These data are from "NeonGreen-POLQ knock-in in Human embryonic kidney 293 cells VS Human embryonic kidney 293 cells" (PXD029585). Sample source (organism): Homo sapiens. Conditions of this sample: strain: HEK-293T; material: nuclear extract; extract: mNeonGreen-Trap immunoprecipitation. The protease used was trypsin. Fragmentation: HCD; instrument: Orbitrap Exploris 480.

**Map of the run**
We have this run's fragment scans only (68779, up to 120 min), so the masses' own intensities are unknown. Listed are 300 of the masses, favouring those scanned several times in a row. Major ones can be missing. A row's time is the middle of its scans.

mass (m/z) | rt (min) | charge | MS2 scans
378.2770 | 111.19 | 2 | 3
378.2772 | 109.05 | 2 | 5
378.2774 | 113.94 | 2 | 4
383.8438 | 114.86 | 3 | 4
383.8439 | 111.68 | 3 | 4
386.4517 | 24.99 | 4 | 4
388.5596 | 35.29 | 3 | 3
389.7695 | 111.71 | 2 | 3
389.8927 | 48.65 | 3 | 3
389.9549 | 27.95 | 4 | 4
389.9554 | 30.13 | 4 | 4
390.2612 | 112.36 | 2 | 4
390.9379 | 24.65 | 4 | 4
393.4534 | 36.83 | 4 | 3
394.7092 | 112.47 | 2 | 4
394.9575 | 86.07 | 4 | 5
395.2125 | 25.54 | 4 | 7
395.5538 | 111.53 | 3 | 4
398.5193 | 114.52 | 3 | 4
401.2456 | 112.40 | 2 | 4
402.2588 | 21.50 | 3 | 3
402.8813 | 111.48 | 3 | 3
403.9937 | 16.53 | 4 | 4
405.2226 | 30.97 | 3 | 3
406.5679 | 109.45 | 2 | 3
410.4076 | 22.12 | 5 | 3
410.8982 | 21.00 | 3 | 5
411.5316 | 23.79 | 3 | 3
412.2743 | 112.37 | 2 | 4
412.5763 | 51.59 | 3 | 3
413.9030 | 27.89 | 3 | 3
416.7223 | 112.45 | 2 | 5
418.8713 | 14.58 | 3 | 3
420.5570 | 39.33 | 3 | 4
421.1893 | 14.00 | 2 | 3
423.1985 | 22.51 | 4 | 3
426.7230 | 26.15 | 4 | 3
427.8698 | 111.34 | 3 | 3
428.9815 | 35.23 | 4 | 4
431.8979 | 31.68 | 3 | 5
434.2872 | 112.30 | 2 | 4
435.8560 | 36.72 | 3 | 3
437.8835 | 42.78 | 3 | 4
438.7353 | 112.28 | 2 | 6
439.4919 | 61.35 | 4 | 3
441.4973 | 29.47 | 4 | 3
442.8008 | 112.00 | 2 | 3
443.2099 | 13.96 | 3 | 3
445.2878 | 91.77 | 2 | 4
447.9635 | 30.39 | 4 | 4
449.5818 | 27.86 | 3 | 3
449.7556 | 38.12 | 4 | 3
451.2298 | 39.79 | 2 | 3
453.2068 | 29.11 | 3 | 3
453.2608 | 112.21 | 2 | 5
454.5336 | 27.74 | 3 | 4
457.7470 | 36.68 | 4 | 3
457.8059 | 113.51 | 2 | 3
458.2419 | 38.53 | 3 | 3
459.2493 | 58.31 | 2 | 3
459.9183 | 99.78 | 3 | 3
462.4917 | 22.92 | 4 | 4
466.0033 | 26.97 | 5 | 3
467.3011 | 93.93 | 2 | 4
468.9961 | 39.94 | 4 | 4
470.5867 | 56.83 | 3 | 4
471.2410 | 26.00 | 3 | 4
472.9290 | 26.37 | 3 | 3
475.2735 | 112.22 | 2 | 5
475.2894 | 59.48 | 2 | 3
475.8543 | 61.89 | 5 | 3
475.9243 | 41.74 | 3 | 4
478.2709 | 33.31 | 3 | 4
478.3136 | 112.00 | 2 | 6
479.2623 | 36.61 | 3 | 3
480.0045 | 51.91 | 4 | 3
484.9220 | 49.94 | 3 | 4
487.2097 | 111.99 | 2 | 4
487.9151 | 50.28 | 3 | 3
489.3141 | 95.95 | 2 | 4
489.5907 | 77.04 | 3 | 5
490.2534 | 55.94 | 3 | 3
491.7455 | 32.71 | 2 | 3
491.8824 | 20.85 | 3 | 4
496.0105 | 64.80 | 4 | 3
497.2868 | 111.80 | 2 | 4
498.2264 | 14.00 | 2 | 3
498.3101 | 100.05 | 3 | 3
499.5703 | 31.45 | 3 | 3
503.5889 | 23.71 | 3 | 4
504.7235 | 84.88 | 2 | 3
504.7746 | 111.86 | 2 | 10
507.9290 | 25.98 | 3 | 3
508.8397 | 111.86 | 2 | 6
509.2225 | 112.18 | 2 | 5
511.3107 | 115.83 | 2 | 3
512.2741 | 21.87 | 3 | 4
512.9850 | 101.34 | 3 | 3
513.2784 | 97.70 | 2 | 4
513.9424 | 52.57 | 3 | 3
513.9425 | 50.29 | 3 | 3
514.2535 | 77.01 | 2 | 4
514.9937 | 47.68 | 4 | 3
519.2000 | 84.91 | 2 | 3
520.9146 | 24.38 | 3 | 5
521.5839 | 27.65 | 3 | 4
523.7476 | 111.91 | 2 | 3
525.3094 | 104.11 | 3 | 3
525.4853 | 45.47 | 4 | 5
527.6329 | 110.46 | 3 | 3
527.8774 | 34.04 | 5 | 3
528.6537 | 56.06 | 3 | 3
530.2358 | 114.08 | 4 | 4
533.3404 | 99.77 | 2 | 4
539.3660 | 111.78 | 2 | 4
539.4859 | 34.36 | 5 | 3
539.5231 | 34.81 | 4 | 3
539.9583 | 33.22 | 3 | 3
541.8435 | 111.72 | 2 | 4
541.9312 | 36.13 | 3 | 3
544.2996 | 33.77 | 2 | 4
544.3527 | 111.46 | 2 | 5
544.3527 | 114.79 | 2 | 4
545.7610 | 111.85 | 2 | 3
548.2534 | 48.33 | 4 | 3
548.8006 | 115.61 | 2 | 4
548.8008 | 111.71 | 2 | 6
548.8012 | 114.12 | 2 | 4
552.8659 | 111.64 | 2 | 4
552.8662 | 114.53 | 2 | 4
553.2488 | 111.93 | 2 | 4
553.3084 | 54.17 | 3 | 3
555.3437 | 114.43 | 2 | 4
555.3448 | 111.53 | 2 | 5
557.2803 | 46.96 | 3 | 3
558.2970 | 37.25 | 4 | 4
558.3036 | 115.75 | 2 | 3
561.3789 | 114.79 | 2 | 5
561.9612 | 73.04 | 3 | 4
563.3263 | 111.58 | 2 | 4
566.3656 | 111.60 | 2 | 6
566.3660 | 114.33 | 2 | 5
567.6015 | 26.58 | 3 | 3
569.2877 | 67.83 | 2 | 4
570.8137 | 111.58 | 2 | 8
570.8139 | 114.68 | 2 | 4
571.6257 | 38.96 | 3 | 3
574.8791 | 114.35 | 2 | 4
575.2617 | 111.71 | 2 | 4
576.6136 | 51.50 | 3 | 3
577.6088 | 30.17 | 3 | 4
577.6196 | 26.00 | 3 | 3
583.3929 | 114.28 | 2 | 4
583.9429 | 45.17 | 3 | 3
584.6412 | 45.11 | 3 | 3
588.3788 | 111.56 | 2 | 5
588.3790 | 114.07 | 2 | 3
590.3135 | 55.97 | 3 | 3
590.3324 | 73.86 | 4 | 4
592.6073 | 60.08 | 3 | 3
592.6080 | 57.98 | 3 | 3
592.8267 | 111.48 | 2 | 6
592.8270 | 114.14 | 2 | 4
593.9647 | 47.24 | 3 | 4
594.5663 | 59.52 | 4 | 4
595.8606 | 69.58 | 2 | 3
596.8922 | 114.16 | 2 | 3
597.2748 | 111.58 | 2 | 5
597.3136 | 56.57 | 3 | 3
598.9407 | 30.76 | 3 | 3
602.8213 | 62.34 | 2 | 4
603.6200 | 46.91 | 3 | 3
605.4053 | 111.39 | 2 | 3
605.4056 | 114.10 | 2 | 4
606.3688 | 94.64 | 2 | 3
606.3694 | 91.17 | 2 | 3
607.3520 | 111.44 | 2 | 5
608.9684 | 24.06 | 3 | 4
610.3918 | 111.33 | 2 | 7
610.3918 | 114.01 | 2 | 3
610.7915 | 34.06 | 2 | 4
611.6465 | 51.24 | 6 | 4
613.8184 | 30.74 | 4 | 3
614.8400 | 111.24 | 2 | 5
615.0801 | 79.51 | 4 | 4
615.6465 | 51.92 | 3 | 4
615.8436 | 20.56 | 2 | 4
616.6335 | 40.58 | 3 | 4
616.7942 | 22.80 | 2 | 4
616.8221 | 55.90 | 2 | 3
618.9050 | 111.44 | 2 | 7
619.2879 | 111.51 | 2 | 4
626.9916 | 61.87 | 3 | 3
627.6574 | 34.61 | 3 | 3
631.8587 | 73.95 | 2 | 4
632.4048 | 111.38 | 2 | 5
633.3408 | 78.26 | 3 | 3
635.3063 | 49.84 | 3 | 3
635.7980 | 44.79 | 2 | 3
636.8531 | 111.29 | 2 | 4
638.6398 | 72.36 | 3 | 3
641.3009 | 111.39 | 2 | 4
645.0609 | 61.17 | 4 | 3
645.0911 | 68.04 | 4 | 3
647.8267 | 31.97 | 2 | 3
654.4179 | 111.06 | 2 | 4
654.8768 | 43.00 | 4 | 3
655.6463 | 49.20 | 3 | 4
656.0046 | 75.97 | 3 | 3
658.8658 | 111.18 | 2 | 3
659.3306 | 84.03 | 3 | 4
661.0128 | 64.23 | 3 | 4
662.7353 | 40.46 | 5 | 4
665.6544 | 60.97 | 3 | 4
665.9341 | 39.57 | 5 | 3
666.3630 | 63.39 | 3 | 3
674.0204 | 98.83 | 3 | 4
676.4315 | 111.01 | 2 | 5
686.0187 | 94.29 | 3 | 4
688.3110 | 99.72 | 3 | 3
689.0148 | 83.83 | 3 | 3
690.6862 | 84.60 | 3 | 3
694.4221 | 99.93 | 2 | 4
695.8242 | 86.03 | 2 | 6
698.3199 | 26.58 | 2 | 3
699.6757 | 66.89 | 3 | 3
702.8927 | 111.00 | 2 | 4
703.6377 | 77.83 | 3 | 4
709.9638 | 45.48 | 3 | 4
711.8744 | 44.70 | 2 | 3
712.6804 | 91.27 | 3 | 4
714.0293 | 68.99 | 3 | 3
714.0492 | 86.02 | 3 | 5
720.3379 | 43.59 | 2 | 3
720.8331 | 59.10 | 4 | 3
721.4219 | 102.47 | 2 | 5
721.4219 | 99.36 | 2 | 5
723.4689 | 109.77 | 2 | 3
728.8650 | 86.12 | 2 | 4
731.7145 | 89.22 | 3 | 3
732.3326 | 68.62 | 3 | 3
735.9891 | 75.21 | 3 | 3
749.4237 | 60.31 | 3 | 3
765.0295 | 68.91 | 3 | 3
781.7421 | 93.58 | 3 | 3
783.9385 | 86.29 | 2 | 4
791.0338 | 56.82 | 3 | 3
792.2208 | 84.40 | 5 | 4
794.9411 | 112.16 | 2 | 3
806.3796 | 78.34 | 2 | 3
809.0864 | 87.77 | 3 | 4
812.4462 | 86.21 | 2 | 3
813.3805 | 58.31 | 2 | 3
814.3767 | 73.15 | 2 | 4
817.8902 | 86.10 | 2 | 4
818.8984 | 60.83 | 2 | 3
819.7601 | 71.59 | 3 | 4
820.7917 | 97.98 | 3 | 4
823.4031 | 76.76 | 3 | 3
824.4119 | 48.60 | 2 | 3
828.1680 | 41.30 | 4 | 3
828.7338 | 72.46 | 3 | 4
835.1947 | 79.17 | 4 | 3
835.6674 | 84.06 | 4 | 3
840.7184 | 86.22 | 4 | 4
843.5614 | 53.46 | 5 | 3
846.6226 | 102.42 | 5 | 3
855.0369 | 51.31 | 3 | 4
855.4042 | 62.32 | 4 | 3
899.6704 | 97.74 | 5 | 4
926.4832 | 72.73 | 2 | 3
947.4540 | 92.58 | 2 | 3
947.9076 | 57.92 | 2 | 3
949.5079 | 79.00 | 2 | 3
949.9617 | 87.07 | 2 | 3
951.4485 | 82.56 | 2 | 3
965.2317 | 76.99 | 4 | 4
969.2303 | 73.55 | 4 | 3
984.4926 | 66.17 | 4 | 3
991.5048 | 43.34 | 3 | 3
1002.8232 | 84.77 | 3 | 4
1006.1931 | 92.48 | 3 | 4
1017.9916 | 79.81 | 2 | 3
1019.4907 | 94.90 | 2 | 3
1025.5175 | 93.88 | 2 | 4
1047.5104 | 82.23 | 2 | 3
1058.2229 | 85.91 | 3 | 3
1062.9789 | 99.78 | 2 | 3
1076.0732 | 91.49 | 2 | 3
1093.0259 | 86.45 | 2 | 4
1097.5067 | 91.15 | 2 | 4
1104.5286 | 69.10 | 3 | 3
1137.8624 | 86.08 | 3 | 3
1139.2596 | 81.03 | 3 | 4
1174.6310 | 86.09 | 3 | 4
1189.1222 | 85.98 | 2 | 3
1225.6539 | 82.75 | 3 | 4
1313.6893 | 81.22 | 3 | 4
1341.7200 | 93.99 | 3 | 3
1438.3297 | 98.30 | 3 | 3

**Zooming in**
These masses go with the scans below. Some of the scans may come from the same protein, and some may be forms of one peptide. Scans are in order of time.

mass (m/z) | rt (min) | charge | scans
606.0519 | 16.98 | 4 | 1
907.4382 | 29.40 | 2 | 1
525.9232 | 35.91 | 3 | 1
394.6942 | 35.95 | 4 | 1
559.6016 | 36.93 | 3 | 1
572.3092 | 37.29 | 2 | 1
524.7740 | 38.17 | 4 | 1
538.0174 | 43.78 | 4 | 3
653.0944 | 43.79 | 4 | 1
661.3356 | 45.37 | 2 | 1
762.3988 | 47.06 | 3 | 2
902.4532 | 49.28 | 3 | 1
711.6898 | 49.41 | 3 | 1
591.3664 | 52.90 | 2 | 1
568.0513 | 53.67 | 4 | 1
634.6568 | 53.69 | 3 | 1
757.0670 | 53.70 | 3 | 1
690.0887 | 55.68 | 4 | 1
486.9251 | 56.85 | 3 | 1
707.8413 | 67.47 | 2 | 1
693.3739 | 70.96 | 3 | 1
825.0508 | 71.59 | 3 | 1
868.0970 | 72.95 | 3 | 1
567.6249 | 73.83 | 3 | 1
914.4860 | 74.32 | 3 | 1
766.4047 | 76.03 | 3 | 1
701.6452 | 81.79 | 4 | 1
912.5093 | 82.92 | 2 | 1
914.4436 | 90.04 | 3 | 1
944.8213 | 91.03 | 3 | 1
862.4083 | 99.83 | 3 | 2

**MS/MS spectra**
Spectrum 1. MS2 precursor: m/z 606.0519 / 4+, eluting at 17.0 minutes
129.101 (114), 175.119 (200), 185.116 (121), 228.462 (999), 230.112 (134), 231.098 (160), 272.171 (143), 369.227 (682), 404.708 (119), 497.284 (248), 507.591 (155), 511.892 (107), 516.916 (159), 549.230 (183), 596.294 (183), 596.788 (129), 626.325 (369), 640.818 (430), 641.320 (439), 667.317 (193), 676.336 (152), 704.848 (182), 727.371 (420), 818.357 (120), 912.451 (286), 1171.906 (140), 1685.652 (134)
Ranking: {"HRGEKEAAGTTAAAGTGGATEQPPR": "90%"}
Peak assignments: y1 = 175.12 | y3++ = 185.12 | internal AGT = 230.11 | internal TE = 231.10 | y2 = 272.17 | y3 = 369.23 | b7++ = 404.71 | y4 = 497.28 | b12-H2O++ = 596.29 | b12-NH3++ = 596.79 | y5 = 626.33 | b13++ = 640.82 | b13++ isotope = 641.32 | b14++ = 676.34 | b15++ = 704.85 | y6 = 727.37 | y9 = 912.45

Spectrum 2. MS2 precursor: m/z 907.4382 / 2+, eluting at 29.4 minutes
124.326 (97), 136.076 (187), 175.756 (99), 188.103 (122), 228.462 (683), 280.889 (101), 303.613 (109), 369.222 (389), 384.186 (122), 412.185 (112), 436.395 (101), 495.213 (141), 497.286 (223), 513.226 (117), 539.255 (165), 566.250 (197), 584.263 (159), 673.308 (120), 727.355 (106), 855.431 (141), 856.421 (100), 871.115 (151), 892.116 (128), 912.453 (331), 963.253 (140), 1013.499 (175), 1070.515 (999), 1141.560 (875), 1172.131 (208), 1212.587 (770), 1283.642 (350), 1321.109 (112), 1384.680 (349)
Relative to scan 1, the neutral mass is about 607.32 Da lighter. Recurring here: scan 1's y3, y4 and y9.
Ranking: {"EAAGTTAAAGTGGATEQPPR": "99%"}
Peak assignments: y3 = 369.22 | b5-H2O = 412.19 | y4 = 497.29 | b6-H2O = 513.23 | b7-H2O = 584.26 | b8 = 673.31 | y8 = 855.43 | y9 = 912.45 | y10 = 1013.50 | y11 = 1070.52 | y12 = 1141.56 | y13 = 1212.59 | y14 = 1283.64 | y15 = 1384.68

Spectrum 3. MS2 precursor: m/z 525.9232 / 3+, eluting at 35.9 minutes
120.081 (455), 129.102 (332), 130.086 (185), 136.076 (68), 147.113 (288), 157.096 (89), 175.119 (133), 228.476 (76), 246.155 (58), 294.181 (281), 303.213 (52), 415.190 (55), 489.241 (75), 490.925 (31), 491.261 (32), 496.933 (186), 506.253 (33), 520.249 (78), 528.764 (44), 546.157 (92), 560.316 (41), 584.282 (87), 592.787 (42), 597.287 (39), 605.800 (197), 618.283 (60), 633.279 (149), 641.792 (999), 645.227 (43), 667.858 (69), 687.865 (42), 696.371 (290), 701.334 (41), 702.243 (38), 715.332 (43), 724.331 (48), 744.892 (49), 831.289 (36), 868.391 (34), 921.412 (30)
Ranking: {"REEYRGFTQDFK": "90%"}
Peak assignments: F immonium = 120.08 | y1-H2O = 129.10 | y1-NH3 = 130.09 | Y immonium = 136.08 | y1 = 147.11 | y2 = 294.18 | b3 = 415.19 | b8++ = 520.25 | b9++ = 584.28 | b10-NH3++ = 633.28 | b10++ = 641.79 | y11-H2O++ = 701.33 | b11++ = 715.33 | b7-NH3 = 921.41

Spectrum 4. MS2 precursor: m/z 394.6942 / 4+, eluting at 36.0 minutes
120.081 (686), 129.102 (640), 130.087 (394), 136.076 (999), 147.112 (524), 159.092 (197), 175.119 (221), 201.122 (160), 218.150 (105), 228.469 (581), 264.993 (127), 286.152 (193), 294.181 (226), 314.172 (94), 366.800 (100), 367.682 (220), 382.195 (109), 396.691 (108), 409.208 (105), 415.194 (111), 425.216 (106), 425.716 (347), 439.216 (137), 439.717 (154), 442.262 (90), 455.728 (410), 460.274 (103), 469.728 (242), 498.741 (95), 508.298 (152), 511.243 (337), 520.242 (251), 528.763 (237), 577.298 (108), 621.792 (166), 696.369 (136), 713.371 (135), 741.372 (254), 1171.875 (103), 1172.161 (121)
Same neutral mass as scan 3, in a different charge state and at about the same time. Shared peaks include that scan's b3, y1 and y2.
Ranking: {"REEYRGFTQDFK": "99%"}
Peak assignments: F immonium = 120.08 | y1-H2O = 129.10 | y1-NH3 = 130.09 | Y immonium = 136.08 | y1 = 147.11 | b2 = 286.15 | y2 = 294.18 | b5++ = 367.68 | y3 = 409.21 | b3 = 415.19 | b7++ = 469.73 | b8-H2O++ = 511.24

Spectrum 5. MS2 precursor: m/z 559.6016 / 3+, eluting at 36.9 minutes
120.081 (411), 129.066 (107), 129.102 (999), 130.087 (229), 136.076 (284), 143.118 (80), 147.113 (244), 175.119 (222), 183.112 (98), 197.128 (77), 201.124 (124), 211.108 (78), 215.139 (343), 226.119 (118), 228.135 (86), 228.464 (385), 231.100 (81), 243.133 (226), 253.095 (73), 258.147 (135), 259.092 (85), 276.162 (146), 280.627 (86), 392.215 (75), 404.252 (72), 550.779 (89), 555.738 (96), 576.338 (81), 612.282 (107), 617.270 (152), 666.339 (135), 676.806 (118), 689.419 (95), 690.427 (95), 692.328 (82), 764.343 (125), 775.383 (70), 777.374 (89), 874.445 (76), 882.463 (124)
Ranking: {"EEYRGFTQDFKEK": "90%"}
Peak assignments: F immonium = 120.08 | y1-H2O = 129.10 | y1-NH3 = 130.09 | Y immonium = 136.08 | y1 = 147.11 | a2 = 231.10 | y2-H2O = 258.15 | b2 = 259.09 | y4++ = 276.16 | b4-H2O++ = 280.63 | y3 = 404.25 | b5-H2O = 617.27 | y5 = 666.34 | b6-H2O = 764.34 | y6-NH3 = 777.37

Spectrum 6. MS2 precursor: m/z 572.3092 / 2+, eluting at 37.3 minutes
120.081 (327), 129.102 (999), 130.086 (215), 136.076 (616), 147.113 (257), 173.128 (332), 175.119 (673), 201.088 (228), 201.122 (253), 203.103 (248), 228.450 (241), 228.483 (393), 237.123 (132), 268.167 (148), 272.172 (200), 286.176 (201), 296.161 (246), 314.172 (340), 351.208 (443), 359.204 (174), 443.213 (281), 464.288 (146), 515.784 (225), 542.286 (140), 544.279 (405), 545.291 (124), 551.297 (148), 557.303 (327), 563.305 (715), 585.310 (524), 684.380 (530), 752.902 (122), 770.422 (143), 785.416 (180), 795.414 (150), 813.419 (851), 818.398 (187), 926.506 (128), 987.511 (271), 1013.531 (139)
Ranking: {"(+42.01)-ASLEVSRSPR": "99%"}
Peak assignments: internal SL-CO = 173.13 | y1 = 175.12 | b2 = 201.09 | internal SL = 201.12 | y2 = 272.17 | a3 = 286.18 | b3-H2O = 296.16 | b3 = 314.17 | y6++ = 351.21 | y3 = 359.20 | b4 = 443.21 | y9++ = 515.78 | b5 = 542.29 | prec-H2O++ = 563.31 | y5-NH3 = 585.31 | y6-NH3 = 684.38 | b7 = 785.42 | y7-NH3 = 813.42 | y8-NH3 = 926.51 | y9-NH3 = 1013.53

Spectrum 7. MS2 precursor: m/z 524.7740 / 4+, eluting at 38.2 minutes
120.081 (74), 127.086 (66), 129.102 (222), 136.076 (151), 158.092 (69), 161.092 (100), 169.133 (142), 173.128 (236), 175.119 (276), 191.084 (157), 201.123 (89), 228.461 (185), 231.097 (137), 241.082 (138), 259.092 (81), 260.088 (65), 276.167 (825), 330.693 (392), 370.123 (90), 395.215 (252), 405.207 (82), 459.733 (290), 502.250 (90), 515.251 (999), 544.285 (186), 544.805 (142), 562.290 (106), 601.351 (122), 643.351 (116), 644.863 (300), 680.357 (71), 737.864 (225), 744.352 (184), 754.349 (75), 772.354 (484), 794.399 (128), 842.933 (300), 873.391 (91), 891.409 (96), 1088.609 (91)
Ranking: {"TSSGDASSLSIEETNKLRAK isolated at M+2": "60%"}
Peak assignments: y1-H2O = 129.10 | a2 = 161.09 | y2-NH3 = 201.12 | y9++ = 544.81 | y10++ = 601.35 | y11++ = 644.86 | y9 = 1088.61

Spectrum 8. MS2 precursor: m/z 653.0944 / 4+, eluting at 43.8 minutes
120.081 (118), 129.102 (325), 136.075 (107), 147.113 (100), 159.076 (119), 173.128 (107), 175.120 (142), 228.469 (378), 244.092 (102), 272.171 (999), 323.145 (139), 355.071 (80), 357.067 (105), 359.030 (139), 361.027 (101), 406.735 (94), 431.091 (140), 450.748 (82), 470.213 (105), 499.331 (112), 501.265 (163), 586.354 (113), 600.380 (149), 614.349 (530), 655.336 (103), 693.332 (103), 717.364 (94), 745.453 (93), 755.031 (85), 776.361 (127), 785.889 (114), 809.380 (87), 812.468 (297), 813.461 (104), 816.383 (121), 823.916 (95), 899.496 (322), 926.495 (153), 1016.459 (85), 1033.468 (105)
Ranking: {"KGTDVLPSQIDQQNSVSPDTPVRK": "90%"}
Peak assignments: y1-H2O = 129.10 | y1 = 147.11 | y7++ = 406.74 | y4 = 499.33 | b5 = 501.27 | a6 = 586.35 | y5 = 600.38 | b6 = 614.35 | y12-H2O++ = 655.34 | y14++ = 785.89 | y7 = 812.47 | y8 = 899.50 | b9 = 926.50

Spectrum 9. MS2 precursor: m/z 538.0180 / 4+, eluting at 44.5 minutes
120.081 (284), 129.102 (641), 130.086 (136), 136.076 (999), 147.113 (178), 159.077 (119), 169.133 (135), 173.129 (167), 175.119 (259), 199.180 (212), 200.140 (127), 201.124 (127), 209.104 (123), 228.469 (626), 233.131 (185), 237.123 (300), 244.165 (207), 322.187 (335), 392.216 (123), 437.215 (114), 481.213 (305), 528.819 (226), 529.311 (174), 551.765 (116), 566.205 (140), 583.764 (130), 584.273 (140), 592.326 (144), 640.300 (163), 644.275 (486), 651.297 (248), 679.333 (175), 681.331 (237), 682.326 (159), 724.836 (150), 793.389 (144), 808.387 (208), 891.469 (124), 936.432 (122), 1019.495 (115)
Ranking: {"HATGNYIIIM(+15.99)DADLSHHPK": "90%"}
Peak assignments: y1-H2O = 129.10 | y1-NH3 = 130.09 | Y immonium = 136.08 | y1 = 147.11 | b2 = 209.10 | y2 = 244.17 | b5 = 481.21 | y10-CH4SO++ = 551.77 | y10++ = 583.76 | y11++ = 640.30 | b6 = 644.28 | y9 = 1019.50

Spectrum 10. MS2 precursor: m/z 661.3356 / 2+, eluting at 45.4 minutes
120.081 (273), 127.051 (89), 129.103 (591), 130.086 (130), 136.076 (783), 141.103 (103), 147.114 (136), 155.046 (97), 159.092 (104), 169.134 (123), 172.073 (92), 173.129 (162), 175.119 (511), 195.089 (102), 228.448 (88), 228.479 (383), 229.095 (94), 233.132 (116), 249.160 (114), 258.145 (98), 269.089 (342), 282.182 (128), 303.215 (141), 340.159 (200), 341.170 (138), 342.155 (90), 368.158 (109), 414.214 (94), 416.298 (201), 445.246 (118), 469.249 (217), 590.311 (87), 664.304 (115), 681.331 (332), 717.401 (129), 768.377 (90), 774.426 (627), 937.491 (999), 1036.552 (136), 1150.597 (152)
Ranking: {"GNGGVYGWDLKR": "99%"}
Peak assignments: Y immonium = 136.08 | b2-NH3 = 155.05 | W immonium = 159.09 | b2 = 172.07 | y1 = 175.12 | b3 = 229.10 | b4-NH3 = 269.09 | y2 = 303.22 | b5-NH3 = 368.16 | y3 = 416.30 | y7++ = 469.25 | y5 = 717.40 | y6 = 774.43 | y7 = 937.49 | y8 = 1036.55 | y10 = 1150.60

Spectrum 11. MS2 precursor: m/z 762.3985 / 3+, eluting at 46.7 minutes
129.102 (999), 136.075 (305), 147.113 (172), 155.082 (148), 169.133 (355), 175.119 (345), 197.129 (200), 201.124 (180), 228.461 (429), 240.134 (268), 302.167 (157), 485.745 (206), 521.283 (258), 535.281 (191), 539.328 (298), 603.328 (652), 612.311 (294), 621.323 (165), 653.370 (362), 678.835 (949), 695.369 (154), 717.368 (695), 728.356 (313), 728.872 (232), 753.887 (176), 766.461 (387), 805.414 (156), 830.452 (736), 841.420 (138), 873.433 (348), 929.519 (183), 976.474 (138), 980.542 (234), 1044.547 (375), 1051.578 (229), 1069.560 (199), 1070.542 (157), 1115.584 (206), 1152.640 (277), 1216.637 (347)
Ranking: {"KEAGTKEEPVTADVINPM(+15.99)ALR": "99%"}
Peak assignments: internal PV-CO = 169.13 | y1 = 175.12 | internal PV = 197.13 | internal VT = 201.12 | b2-H2O = 240.13 | y5++ = 302.17 | b9++ = 485.75 | b10++ = 535.28 | y5-CH4SO = 539.33 | y5 = 603.33 | b12-H2O++ = 612.31 | b12++ = 621.32 | y6-CH4SO = 653.37 | b13++ = 678.84 | y6 = 717.37 | b14++ = 728.36 | y7-CH4SO = 766.46 | y7 = 830.45 | b8 = 873.43 | y8 = 929.52 | y9 = 1044.55 | b10 = 1069.56 | y20-NH3++ = 1070.54 | y10 = 1115.58 | y11-CH4SO = 1152.64 | y11 = 1216.64

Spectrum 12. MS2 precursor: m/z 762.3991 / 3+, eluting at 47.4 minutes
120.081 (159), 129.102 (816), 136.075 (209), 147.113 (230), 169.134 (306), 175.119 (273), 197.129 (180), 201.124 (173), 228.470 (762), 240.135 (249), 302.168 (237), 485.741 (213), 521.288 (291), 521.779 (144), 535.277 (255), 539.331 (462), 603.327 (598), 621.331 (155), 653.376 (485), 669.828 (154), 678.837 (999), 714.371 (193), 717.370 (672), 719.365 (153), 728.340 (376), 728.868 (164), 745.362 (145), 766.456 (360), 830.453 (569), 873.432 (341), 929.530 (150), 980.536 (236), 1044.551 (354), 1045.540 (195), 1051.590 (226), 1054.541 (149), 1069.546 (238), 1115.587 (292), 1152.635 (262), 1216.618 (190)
Same precursor as scan 11. The peaks in common include scan 11's y5, y5++, y6, y7, y8, y9, y10 and y11.
Ranking: {"KEAGTKEEPVTADVINPM(+15.99)ALR": "99%"}
Peak assignments: internal PV-CO = 169.13 | y1 = 175.12 | internal PV = 197.13 | internal VT = 201.12 | b2-H2O = 240.14 | y5++ = 302.17 | b9++ = 485.74 | b10++ = 535.28 | y5-CH4SO = 539.33 | y5 = 603.33 | b12++ = 621.33 | y6-CH4SO = 653.38 | b13-H2O++ = 669.83 | b13++ = 678.84 | y6 = 717.37 | b14-H2O++ = 719.37 | y7-CH4SO = 766.46 | y7 = 830.45 | b8 = 873.43 | y8 = 929.53 | y9 = 1044.55 | y10-CH4SO = 1051.59 | b10 = 1069.55 | y10 = 1115.59 | y11-CH4SO = 1152.64 | y11 = 1216.62

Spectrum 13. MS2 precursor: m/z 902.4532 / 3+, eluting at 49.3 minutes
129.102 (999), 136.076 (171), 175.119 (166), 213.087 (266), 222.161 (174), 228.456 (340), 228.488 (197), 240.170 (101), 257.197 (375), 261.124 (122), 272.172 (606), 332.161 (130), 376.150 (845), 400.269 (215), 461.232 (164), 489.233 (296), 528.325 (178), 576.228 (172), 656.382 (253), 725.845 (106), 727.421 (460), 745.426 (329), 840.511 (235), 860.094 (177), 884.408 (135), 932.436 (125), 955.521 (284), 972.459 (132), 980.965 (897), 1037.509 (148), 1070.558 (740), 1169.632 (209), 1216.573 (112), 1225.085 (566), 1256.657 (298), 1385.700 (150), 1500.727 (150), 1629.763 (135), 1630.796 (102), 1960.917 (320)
Ranking: {"KKPDYLPYAEDESVDDLAQQKPR": "99%"}
Peak assignments: b2++ = 129.10 | Y immonium = 136.08 | y1 = 175.12 | internal PD = 213.09 | b2-NH3 = 240.17 | b2 = 257.20 | internal PY = 261.12 | y2 = 272.17 | internal PYA = 332.16 | internal PDY = 376.15 | y3 = 400.27 | internal PDYL = 489.23 | y4 = 528.33 | internal PYAED = 576.23 | y5 = 656.38 | y6 = 727.42 | b6 = 745.43 | y7 = 840.51 | y16++ = 932.44 | y8 = 955.52 | y17-NH3++ = 972.46 | y17++ = 980.97 | y18++ = 1037.51 | y9 = 1070.56 | y10 = 1169.63 | y21-NH3++ = 1216.57 | y21++ = 1225.09 | y11 = 1256.66 | y12 = 1385.70 | y13 = 1500.73 | y14 = 1629.76 | y17 = 1960.92

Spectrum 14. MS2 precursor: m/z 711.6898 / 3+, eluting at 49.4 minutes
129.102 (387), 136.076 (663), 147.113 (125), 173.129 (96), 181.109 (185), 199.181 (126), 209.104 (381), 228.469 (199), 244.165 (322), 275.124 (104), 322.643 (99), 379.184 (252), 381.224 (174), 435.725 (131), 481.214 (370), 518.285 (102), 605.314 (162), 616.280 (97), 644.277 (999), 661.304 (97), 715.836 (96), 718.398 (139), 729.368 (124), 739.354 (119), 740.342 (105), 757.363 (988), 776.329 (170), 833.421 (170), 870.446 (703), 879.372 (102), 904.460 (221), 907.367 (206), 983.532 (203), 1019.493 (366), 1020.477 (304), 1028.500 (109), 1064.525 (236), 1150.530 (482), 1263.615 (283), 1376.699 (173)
Relative to scan 9, this peptide measures about 16.00 Da lighter. The peaks in common include scan 9's b2, b5, b6, y1, y2 and y9.
Ranking: {"HATGNYIIIMDADLSHHPK": "99%"}
Peak assignments: y1-H2O = 129.10 | Y immonium = 136.08 | y1 = 147.11 | a2 = 181.11 | b2 = 209.10 | y2 = 244.17 | internal HH = 275.12 | b6++ = 322.64 | b7++ = 379.18 | y3 = 381.22 | b8++ = 435.73 | b5 = 481.21 | y4 = 518.29 | y5 = 605.31 | a6 = 616.28 | b6 = 644.28 | y6 = 718.40 | a7 = 729.37 | b7-H2O = 739.35 | b7-NH3 = 740.34 | b7 = 757.36 | y7 = 833.42 | b8 = 870.45 | y8 = 904.46 | b9 = 983.53 | y9 = 1019.49 | y10 = 1150.53 | y11 = 1263.62 | y12 = 1376.70

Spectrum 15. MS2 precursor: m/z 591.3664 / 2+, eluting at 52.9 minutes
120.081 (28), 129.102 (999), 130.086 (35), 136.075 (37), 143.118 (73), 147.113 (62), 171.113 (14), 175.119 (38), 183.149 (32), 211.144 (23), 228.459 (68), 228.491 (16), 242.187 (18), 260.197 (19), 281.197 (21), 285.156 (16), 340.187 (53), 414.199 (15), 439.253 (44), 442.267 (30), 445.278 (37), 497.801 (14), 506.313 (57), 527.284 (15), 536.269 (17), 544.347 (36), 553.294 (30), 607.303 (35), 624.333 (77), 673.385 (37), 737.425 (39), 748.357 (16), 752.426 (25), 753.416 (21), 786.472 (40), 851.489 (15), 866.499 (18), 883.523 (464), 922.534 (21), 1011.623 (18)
Ranking: {"GLKPLEVNAIK": "99%"}
Peak assignments: y1-H2O = 129.10 | y1-NH3 = 130.09 | a2 = 143.12 | y1 = 147.11 | b2 = 171.11 | y2-H2O = 242.19 | y2 = 260.20 | b3-H2O = 281.20 | internal VNA = 285.16 | internal PLE = 340.19 | internal EVNA = 414.20 | internal PLEV = 439.25 | y8++ = 442.27 | y4 = 445.28 | y9-NH3++ = 497.80 | y9++ = 506.31 | y5 = 544.35 | internal PLEVN = 553.29 | internal PLEVNA = 624.33 | y6 = 673.39 | y7 = 786.47 | b8 = 851.49 | y8-NH3 = 866.50 | y8 = 883.52 | b9 = 922.53 | y9 = 1011.62

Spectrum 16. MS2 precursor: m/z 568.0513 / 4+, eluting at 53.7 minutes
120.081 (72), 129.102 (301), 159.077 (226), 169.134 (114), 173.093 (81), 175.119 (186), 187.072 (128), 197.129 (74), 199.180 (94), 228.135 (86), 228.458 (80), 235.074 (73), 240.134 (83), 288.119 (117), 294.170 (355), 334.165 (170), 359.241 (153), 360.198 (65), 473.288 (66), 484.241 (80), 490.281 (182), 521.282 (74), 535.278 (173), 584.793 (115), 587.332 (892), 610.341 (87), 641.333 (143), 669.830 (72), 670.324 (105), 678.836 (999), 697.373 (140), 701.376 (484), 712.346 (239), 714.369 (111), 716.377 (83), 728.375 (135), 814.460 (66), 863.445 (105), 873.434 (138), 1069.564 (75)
Against scan 11, the neutral mass is about 16.00 Da lighter. Recurring here: that scan's b8, b10++, b13++ and y1. Moved by the same mass, divided by the ion's charge: that scan's y5 to 587.33, y5++ to 294.17, y6 to 701.38, y7 to 814.46.
Ranking: {"KEAGTKEEPVTADVINPMALR": "99%"}
Peak assignments: internal GT = 159.08 | internal PV-CO = 169.13 | internal TA = 173.09 | y1 = 175.12 | internal AD = 187.07 | internal PV = 197.13 | internal IN = 228.14 | b2-H2O = 240.13 | internal TAD = 288.12 | y5++ = 294.17 | y3 = 359.24 | internal KEEP = 484.24 | y4 = 490.28 | b10++ = 535.28 | y5 = 587.33 | b13-H2O++ = 669.83 | b13-NH3++ = 670.32 | b13++ = 678.84 | y6 = 701.38 | y20+++ = 714.37 | b14++ = 728.38 | y7 = 814.46 | b8 = 873.43

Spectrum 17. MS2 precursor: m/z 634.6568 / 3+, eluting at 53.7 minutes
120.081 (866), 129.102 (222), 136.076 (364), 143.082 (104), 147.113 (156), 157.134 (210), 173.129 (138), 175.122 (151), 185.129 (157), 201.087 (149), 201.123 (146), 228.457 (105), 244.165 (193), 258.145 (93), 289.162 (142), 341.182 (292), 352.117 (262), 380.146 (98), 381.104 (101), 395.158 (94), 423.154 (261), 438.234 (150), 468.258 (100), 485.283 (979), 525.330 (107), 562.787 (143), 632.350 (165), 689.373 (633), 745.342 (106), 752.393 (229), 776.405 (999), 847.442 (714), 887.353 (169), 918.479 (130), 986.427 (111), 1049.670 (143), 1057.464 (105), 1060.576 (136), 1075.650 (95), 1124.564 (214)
Ranking: {"LASEYLTPEEM(+15.99)VTFKK": "60%"}
Peak assignments: F immonium = 120.08 | y1-H2O = 129.10 | Y immonium = 136.08 | y1 = 147.11 | a2 = 157.13 | b2 = 185.13 | a3 = 244.17 | internal SEY = 380.15 | y9++ = 562.79 | y6-NH3 = 752.39 | y9 = 1124.56

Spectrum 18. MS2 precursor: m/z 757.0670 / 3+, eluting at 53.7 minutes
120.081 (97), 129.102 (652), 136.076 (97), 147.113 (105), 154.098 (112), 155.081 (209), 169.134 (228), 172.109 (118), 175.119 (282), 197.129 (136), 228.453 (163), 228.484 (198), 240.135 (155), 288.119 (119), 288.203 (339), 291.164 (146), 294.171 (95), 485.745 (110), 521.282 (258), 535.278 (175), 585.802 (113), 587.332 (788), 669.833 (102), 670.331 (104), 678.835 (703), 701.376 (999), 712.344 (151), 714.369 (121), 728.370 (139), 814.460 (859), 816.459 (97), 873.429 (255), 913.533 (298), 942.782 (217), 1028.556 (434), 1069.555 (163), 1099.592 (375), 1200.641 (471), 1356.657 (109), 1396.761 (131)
Same neutral mass as scan 16, at another charge and at about the same time. Recurring here: that scan's b13++, b14++, y1, y5, y5++, y6, y7 and y20+++.
Ranking: {"KEAGTKEEPVTADVINPMALR": "99%"}
Peak assignments: internal PV-CO = 169.13 | y1 = 175.12 | internal PV = 197.13 | b2-H2O = 240.14 | internal TAD = 288.12 | y2 = 288.20 | y5++ = 294.17 | b9++ = 485.75 | b10++ = 535.28 | b11++ = 585.80 | y5 = 587.33 | b13-H2O++ = 669.83 | b13-H2O++ isotope = 670.33 | b13++ = 678.84 | y6 = 701.38 | y20+++ = 714.37 | b14++ = 728.37 | y7 = 814.46 | b8 = 873.43 | y8 = 913.53 | y9 = 1028.56 | b10 = 1069.56 | y10 = 1099.59 | y11 = 1200.64 | b13 = 1356.66 | y13 = 1396.76

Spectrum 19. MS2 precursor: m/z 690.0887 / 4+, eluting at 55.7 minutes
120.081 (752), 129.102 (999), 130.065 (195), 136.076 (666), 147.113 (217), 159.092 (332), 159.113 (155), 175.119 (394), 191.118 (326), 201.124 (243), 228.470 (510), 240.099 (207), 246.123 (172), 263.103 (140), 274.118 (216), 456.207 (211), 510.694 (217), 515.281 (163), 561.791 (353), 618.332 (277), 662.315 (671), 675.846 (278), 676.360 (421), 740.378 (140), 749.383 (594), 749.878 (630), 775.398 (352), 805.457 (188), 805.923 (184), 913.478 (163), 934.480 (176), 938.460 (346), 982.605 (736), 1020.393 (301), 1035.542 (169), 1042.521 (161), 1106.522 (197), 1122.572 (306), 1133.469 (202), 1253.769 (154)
Ranking: {"AFQQSVEQDNLFDISTEEGSTKRK": "90%"}
Peak assignments: F immonium = 120.08 | y1-H2O = 129.10 | y1 = 147.11 | a2 = 191.12 | y10++ = 561.79 | y11++ = 618.33 | y12++ = 675.85 | y13-H2O++ = 740.38 | y13++ = 749.38 | y13++ isotope = 749.88 | y7 = 805.46 | y14++ = 805.92 | y9 = 1035.54 | y10 = 1122.57

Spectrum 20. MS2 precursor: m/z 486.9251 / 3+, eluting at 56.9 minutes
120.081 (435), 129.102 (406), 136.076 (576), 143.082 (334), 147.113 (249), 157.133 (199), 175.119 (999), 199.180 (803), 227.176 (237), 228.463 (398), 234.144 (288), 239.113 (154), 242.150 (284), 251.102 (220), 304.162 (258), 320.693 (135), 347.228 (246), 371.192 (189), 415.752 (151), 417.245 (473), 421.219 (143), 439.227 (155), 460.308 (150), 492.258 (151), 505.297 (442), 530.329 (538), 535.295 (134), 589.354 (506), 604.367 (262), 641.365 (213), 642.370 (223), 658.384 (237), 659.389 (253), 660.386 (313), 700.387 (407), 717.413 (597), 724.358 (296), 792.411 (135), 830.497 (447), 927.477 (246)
Ranking: {"HTLSIGDMVTGTVK": "99%"}
Peak assignments: y1-H2O = 129.10 | y1 = 147.11 | b2 = 239.11 | y3 = 347.23 | b4-H2O = 421.22 | b4 = 439.23 | y5 = 505.30 | y6 = 604.37 | b7 = 724.36
Probably mixed in: AALQELLSK [z=2] - b2 = 143.08 | y2 = 234.14 | y4 = 460.31 | y5 = 589.35 | y6 = 717.41 | y7 = 830.50

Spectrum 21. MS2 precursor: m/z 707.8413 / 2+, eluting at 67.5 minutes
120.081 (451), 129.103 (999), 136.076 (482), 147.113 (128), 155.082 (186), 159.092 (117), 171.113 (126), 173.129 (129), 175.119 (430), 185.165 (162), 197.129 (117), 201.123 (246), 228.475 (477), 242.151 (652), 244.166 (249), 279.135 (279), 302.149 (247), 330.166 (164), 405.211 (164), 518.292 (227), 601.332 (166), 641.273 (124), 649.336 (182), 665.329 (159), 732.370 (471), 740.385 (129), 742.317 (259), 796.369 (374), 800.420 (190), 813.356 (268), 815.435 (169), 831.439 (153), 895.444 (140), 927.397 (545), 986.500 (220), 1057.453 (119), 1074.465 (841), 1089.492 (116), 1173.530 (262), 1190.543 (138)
Ranking: {"GAIVFNATSEFCR": "99%"}
Peak assignments: F immonium = 120.08 | y1 = 175.12 | b3 = 242.15 | y5 = 641.27 | y6 = 742.32 | y7 = 813.36 | y8 = 927.40 | y9 = 1074.47 | y10 = 1173.53
Probably mixed in: KLPGFPTQDDEVMM(+15.99)LTER [z=3] - y3 = 405.21 | y4 = 518.29 | y5 = 665.33 | y6 = 796.37

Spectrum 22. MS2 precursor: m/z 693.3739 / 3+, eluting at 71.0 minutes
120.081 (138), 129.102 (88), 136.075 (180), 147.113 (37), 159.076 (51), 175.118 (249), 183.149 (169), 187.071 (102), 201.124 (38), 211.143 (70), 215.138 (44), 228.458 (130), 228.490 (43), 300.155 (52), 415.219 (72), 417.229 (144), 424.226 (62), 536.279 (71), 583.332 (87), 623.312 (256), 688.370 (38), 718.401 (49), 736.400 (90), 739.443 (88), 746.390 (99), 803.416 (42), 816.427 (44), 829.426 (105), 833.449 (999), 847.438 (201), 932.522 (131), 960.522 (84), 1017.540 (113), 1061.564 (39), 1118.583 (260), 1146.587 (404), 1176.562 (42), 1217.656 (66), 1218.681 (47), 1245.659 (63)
Ranking: {"ARQLNYTIGEVPISFVDR": "99%"}
Peak assignments: F immonium = 120.08 | Y immonium = 136.08 | internal GE-CO = 159.08 | y1 = 175.12 | internal PI-CO = 183.15 | internal GE = 187.07 | internal IS = 201.12 | internal PI = 211.14 | internal TI = 215.14 | internal IGE = 300.16 | b7-H2O++ = 415.22 | y7++ = 417.23 | b7++ = 424.23 | y4 = 536.28 | b5 = 583.33 | y5 = 623.31 | a6 = 718.40 | y6 = 736.40 | b6 = 746.39 | y7-NH3 = 816.43 | b7-H2O = 829.43 | y7 = 833.45 | b7 = 847.44 | y8 = 932.52 | b8 = 960.52 | b9 = 1017.54 | y9 = 1061.56 | y10 = 1118.58 | b10 = 1146.59 | a11 = 1217.66 | b11 = 1245.66

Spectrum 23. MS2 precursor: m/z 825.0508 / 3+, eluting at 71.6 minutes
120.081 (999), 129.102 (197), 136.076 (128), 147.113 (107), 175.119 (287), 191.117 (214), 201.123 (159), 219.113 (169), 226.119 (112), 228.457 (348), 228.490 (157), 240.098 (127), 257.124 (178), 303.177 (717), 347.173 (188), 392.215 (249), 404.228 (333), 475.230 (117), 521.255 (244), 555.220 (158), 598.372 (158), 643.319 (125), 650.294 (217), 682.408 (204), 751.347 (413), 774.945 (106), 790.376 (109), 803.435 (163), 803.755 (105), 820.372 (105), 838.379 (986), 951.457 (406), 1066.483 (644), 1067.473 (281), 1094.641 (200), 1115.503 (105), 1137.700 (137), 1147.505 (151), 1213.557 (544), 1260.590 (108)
Against scan 19, this peptide measures about 284.20 Da lighter. Shared peaks include that scan's y1. Shifted by that mass: scan 19's y7 to 521.26 (y5 here), y9 to 751.35 (y7 here), y10 to 838.38 (y8 here).
Ranking: {"AFQQSVEQDNLFDISTEEGSTK": "99%"}
Peak assignments: F immonium = 120.08 | y1-H2O = 129.10 | y1 = 147.11 | a2 = 191.12 | internal IS = 201.12 | b2 = 219.11 | internal QQ = 257.12 | b3 = 347.17 | y4 = 392.22 | b4 = 475.23 | y5 = 521.26 | b6-H2O = 643.32 | y6 = 650.29 | y7 = 751.35 | b7 = 790.38 | y8-H2O = 820.37 | y8 = 838.38 | y9 = 951.46 | y10 = 1066.48 | b10 = 1147.51 | y11 = 1213.56 | b11 = 1260.59

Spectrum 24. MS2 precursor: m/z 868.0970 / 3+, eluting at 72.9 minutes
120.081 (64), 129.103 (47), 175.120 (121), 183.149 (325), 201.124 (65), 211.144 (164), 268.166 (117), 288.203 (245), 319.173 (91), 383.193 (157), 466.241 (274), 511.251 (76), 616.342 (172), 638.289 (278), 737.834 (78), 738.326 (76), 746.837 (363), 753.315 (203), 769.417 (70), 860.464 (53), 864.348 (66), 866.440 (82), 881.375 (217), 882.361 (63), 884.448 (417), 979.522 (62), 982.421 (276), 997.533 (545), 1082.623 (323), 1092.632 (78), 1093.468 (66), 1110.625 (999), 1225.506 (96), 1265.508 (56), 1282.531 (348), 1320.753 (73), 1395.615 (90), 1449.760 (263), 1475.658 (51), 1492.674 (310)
Ranking: {"EVVVRADDLLPLGDQTQDGDFGSR": "99%"}
Peak assignments: F immonium = 120.08 | y1 = 175.12 | internal LP-CO = 183.15 | a2 = 201.12 | internal LP = 211.14 | internal PLG = 268.17 | y3 = 319.17 | internal PLGD = 383.19 | y4 = 466.24 | internal PLGDQ = 511.25 | y6 = 638.29 | y14-H2O++ = 737.83 | y14-NH3++ = 738.33 | y14++ = 746.84 | y7 = 753.32 | b7 = 769.42 | y8-NH3 = 864.35 | b8-H2O = 866.44 | y8 = 881.38 | b8 = 884.45 | b9-H2O = 979.52 | y9 = 982.42 | b9 = 997.53 | a10 = 1082.62 | b10 = 1110.63 | y11 = 1225.51 | y12-NH3 = 1265.51 | y12 = 1282.53 | b12 = 1320.75 | y13 = 1395.62 | y14 = 1492.67

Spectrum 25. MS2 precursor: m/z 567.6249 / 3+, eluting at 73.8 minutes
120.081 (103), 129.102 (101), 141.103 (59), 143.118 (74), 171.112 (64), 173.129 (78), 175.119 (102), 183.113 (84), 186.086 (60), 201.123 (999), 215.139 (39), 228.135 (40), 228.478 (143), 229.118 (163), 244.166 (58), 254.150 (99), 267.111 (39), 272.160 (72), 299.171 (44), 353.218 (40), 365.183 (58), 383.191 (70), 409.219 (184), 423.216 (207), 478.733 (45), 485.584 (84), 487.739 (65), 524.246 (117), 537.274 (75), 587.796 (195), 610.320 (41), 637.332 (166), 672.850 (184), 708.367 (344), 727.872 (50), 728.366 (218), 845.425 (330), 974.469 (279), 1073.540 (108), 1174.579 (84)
Ranking: {"DLQGLTVEHAIDSFR": "99%"}
Peak assignments: F immonium = 120.08 | internal GL-CO = 143.12 | internal GL = 171.11 | y1 = 175.12 | internal QG = 186.09 | a2 = 201.12 | internal LT = 215.14 | b2 = 229.12 | internal GLT-H2O = 254.15 | internal EH = 267.11 | internal GLT = 272.16 | internal LQG = 299.17 | y3 = 409.22 | y7++ = 423.22 | y8-H2O++ = 478.73 | y8++ = 487.74 | y4 = 524.25 | y9++ = 537.27 | y10++ = 587.80 | b6-H2O = 610.32 | y5 = 637.33 | y12++ = 672.85 | y6 = 708.37 | y13-H2O++ = 727.87 | y13-NH3++ = 728.37 | y7 = 845.43 | y8 = 974.47 | y9 = 1073.54 | y10 = 1174.58

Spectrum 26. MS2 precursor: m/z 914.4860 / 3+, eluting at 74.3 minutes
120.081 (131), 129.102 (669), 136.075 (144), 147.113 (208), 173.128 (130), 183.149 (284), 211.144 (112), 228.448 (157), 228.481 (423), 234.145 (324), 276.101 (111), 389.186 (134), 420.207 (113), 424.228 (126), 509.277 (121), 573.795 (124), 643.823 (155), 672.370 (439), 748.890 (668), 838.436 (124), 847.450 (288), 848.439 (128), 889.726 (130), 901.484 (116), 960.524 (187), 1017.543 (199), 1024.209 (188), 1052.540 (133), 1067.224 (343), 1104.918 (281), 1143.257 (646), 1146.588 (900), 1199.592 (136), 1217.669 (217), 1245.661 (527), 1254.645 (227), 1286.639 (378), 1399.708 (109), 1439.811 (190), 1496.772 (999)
Compared with scan 22, the neutral mass is about 663.34 Da heavier. Shared peaks include scan 22's b7, b7++, b8, b9, b10 and b11. Shifted by that mass: scan 22's y1 to 838.44 (y7 here), y4 to 1199.59 (y10 here), y5 to 1286.64 (y11 here), y6 to 1399.71 (y12 here), y7 to 1496.77 (y13 here).
Ranking: {"ARQLNYTIGEVPISFVDRVYGESK": "90%"}
Peak assignments: F immonium = 120.08 | y1-H2O = 129.10 | Y immonium = 136.08 | y1 = 147.11 | internal PI-CO = 183.15 | internal PI = 211.14 | y2 = 234.15 | y4 = 420.21 | b7++ = 424.23 | b9++ = 509.28 | b10++ = 573.80 | y11++ = 643.82 | y13++ = 748.89 | y7 = 838.44 | b7 = 847.45 | b8 = 960.52 | b9 = 1017.54 | y9 = 1052.54 | b10 = 1146.59 | y10 = 1199.59 | a11 = 1217.67 | b11 = 1245.66 | b22++ = 1254.65 | y11 = 1286.64 | y12 = 1399.71 | y13 = 1496.77

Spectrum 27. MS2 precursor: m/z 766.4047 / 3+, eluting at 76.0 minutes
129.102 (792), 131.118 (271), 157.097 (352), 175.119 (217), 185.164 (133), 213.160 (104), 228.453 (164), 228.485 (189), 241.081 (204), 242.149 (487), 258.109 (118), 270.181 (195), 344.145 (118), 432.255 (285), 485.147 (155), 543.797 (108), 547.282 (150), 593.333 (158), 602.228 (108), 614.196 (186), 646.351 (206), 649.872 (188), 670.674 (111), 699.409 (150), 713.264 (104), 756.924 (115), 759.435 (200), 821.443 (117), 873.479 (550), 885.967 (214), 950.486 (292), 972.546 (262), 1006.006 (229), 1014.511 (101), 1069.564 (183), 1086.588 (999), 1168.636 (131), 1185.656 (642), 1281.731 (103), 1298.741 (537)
Ranking: {"GVLQEEEDVLVNVNLVDKER": "99%"}
Peak assignments: a2 = 129.10 | b2 = 157.10 | y1 = 175.12 | internal VL-CO = 185.16 | internal VL = 213.16 | internal LQ = 242.15 | internal QE = 258.11 | b3 = 270.18 | internal EDV = 344.15 | y3 = 432.26 | y9++ = 543.80 | y4 = 547.28 | y10++ = 593.33 | y5 = 646.35 | y11++ = 649.87 | y12++ = 699.41 | y13++ = 756.92 | y6 = 759.44 | y14++ = 821.44 | y7 = 873.48 | y15++ = 885.97 | y16++ = 950.49 | y8 = 972.55 | y17-NH3++ = 1006.01 | y17++ = 1014.51 | y9-NH3 = 1069.56 | y9 = 1086.59 | y10-NH3 = 1168.64 | y10 = 1185.66 | y11 = 1298.74

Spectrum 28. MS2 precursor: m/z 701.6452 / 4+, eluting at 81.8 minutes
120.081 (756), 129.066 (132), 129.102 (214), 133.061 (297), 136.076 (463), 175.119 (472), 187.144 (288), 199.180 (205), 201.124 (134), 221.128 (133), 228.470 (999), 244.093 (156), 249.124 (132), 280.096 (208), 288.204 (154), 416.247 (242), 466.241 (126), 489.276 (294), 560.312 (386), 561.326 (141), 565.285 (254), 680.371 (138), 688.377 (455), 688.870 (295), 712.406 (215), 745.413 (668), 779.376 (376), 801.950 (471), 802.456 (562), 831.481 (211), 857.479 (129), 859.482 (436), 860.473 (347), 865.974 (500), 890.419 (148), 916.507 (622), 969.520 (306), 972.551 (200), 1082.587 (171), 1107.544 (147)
Ranking: {"IISRGANFLTQILLRPGASDLTGSFR": "90%"}
Peak assignments: F immonium = 120.08 | internal GA = 129.07 | y1 = 175.12 | a2 = 199.18 | internal IS = 201.12 | y4 = 466.24 | y6 = 680.37 | y13++ = 688.87 | b7 = 712.41 | y14++ = 745.41 | y15++ = 801.95 | y15++ isotope = 802.46 | a8 = 831.48 | y16-NH3++ = 857.48 | b8 = 859.48 | y16++ = 865.97 | y17++ = 916.51 | b9 = 972.55 | y11 = 1107.54

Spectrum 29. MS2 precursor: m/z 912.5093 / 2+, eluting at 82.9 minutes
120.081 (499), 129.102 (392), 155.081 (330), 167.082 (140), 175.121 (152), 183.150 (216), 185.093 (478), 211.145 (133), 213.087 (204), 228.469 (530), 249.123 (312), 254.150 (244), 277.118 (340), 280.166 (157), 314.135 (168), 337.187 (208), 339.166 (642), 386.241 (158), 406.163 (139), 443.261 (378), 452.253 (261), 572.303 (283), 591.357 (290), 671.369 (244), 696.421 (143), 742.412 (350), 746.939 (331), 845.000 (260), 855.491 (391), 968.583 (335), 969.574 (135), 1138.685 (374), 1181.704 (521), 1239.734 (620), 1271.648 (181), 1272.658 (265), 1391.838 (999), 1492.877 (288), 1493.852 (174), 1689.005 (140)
Ranking: {"TTEPGVTGLLLAVEGPAAK": "99%"}
Peak assignments: y1-H2O = 129.10 | b2-H2O = 185.09 | internal PGV = 254.15 | b3-H2O = 314.14 | y4 = 386.24 | y5 = 443.26 | y6 = 572.30 | y7 = 671.37 | y8 = 742.41 | y16++ = 746.94 | y9 = 855.49 | y10 = 968.58 | y12 = 1138.69 | y13 = 1239.73 | y16 = 1492.88

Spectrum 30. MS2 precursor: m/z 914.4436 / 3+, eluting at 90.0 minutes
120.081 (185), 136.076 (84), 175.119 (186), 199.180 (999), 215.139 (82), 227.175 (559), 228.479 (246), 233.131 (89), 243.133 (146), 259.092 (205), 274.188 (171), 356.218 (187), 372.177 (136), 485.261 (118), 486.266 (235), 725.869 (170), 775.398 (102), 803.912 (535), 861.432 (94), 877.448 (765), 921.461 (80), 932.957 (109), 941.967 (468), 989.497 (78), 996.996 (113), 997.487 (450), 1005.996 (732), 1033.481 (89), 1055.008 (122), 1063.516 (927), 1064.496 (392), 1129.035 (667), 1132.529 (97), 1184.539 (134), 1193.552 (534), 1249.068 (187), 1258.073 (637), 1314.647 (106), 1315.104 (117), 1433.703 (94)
Ranking: {"LLEEMDQEFGVSTLVEEEFGQRR": "99%"}
Peak assignments: F immonium = 120.08 | y1 = 175.12 | a2 = 199.18 | internal TL = 215.14 | b2 = 227.18 | internal LE = 243.13 | internal EE = 259.09 | b3 = 356.22 | internal LEE = 372.18 | b4 = 485.26 | y12++ = 725.87 | y13++ = 775.40 | y14++ = 803.91 | y15++ = 877.45 | y7 = 921.46 | y16-H2O++ = 932.96 | y16++ = 941.97 | y17-H2O++ = 997.00 | y17-NH3++ = 997.49 | y17++ = 1006.00 | y18-NH3++ = 1055.01 | y18++ = 1063.52 | y19++ = 1129.04 | y9-NH3 = 1132.53 | y20-H2O++ = 1184.54 | y20++ = 1193.55 | y21-H2O++ = 1249.07 | y21++ = 1258.07 | y12-NH3 = 1433.70

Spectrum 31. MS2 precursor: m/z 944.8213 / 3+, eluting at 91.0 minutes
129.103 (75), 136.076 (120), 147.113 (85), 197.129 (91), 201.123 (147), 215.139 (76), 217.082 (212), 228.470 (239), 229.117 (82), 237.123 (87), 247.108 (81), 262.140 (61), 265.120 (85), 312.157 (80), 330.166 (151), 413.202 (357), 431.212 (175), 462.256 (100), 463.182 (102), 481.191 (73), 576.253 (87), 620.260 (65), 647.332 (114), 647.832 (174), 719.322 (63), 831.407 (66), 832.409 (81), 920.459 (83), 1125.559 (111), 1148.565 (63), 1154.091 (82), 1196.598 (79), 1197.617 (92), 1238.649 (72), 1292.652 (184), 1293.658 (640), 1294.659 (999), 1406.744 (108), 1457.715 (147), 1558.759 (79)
Ranking: {"DLQGLTVEHAIDSFREGETM(+15.99)ILTLK": "60%"}
Peak assignments: y1-H2O = 129.10 | y1 = 147.11 | a2 = 201.12 | b2 = 229.12 | internal TVE-H2O = 312.16 | internal TVE = 330.17 | y22++ = 1238.65 | b12 = 1292.65 | y23-H2O++ = 1293.66

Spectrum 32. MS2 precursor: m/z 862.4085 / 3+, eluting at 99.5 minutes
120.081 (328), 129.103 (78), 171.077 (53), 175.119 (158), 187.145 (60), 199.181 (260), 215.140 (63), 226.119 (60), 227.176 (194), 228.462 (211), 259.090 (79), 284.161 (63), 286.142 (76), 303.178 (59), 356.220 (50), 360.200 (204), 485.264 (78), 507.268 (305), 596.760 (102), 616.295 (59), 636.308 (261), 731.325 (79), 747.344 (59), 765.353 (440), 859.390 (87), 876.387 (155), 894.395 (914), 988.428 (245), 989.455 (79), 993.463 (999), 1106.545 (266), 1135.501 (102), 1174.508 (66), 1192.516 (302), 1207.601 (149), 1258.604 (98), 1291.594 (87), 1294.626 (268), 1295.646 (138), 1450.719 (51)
Against scan 30, the neutral mass is about 156.11 Da lighter. The peaks in common include scan 30's b2, b3, b4 and y1. Moved by the same mass: scan 30's y7 to 765.35 (y6 here).
Ranking: {"LLEEMDQEFGVSTLVEEEFGQR": "99%"}
Peak assignments: F immonium = 120.08 | y1 = 175.12 | internal TL-CO = 187.15 | a2 = 199.18 | internal TL = 215.14 | b2 = 227.18 | y2 = 303.18 | b3 = 356.22 | y3 = 360.20 | b4 = 485.26 | y4 = 507.27 | b5 = 616.30 | y5 = 636.31 | b6 = 731.33 | y6-H2O = 747.34 | y6 = 765.35 | b7 = 859.39 | y7-H2O = 876.39 | y7 = 894.40 | b8 = 988.43 | y8 = 993.46 | y9 = 1106.55 | b9 = 1135.50 | b10-H2O = 1174.51 | b10 = 1192.52 | y10 = 1207.60 | b11 = 1291.59 | y11 = 1294.63 | y13 = 1450.72

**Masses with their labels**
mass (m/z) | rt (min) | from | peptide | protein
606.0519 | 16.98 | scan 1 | HRGEKEAAGTTAAAGTGGATEQPPR | SART1
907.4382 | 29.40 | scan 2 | EAAGTTAAAGTGGATEQPPR | SART1
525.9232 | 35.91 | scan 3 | REEYRGFTQDFK | SART1
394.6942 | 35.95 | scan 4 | REEYRGFTQDFK | SART1
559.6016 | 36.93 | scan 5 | EEYRGFTQDFKEK | SART1
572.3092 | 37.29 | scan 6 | (+42.01)-ASLEVSRSPR | DPM1
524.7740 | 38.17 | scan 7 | TSSGDASSLSIEETNKLRAK isolated at M+2 (uncertain) | SART1, if the peptide is right
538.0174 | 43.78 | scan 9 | HATGNYIIIM(+15.99)DADLSHHPK | DPM1
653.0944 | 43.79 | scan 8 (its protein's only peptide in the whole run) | KGTDVLPSQIDQQNSVSPDTPVRK | LRIF1 (rests on one peptide)
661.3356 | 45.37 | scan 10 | GNGGVYGWDLKR | DPM1
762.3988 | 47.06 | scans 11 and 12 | KEAGTKEEPVTADVINPM(+15.99)ALR | SART1
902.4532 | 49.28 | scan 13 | KKPDYLPYAEDESVDDLAQQKPR | SART1
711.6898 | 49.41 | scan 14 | HATGNYIIIMDADLSHHPK | DPM1
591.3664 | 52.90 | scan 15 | GLKPLEVNAIK | SART1
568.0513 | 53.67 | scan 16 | KEAGTKEEPVTADVINPMALR | SART1
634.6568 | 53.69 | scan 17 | LASEYLTPEEM(+15.99)VTFKK (uncertain) | SART1, if the peptide is right
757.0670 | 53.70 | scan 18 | KEAGTKEEPVTADVINPMALR | SART1
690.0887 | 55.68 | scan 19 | AFQQSVEQDNLFDISTEEGSTKRK | PDCD11
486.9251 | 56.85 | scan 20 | HTLSIGDMVTGTVK | PDCD11
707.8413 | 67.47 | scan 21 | GAIVFNATSEFCR | SART1
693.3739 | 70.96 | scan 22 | ARQLNYTIGEVPISFVDR | DPM1
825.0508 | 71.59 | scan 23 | AFQQSVEQDNLFDISTEEGSTK | PDCD11
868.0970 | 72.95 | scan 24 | EVVVRADDLLPLGDQTQDGDFGSR | SART1
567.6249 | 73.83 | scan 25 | DLQGLTVEHAIDSFR | SART1
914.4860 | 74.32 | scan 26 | ARQLNYTIGEVPISFVDRVYGESK | DPM1
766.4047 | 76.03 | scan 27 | GVLQEEEDVLVNVNLVDKER | SART1
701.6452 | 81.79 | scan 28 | IISRGANFLTQILLRPGASDLTGSFR | DPM1
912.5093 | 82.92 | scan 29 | TTEPGVTGLLLAVEGPAAK | PDCD11
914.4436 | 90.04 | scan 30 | LLEEMDQEFGVSTLVEEEFGQRR | SART1
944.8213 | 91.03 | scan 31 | DLQGLTVEHAIDSFREGETM(+15.99)ILTLK (uncertain) | SART1, if the peptide is right
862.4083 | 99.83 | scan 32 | LLEEMDQEFGVSTLVEEEFGQR | SART1

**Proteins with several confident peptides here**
- Scans 1, 2, 3, 4, 5, 11, 12, 13, 15, 16, 18, 21, 24, 25, 27, 30 and 32: 13 peptides of U4/U6.U5 tri-snRNP-associated protein 1 (SART1, O43290). These scans cover residues 7-31, 131-162, 223-245, 253-267, 280-299, 309-331, 415-438, 549-561 and 688-701 of its 800 residues. Scans 7, 17 and 31 may belong here too.
- Scans 6, 9, 10, 14, 22, 26 and 28: 6 peptides of Dolichol-phosphate mannosyltransferase subunit 1 (DPM1, O60762). These scans cover residues 2-11, 108-126, 150-161, 163-188 and 217-240 of its 260 residues.
- Scans 19, 20, 23 and 29: 4 peptides of Protein RRP5 homolog (PDCD11, Q14690). These scans cover residues 22-45, 982-1000 and 1031-1044 of its 1871 residues.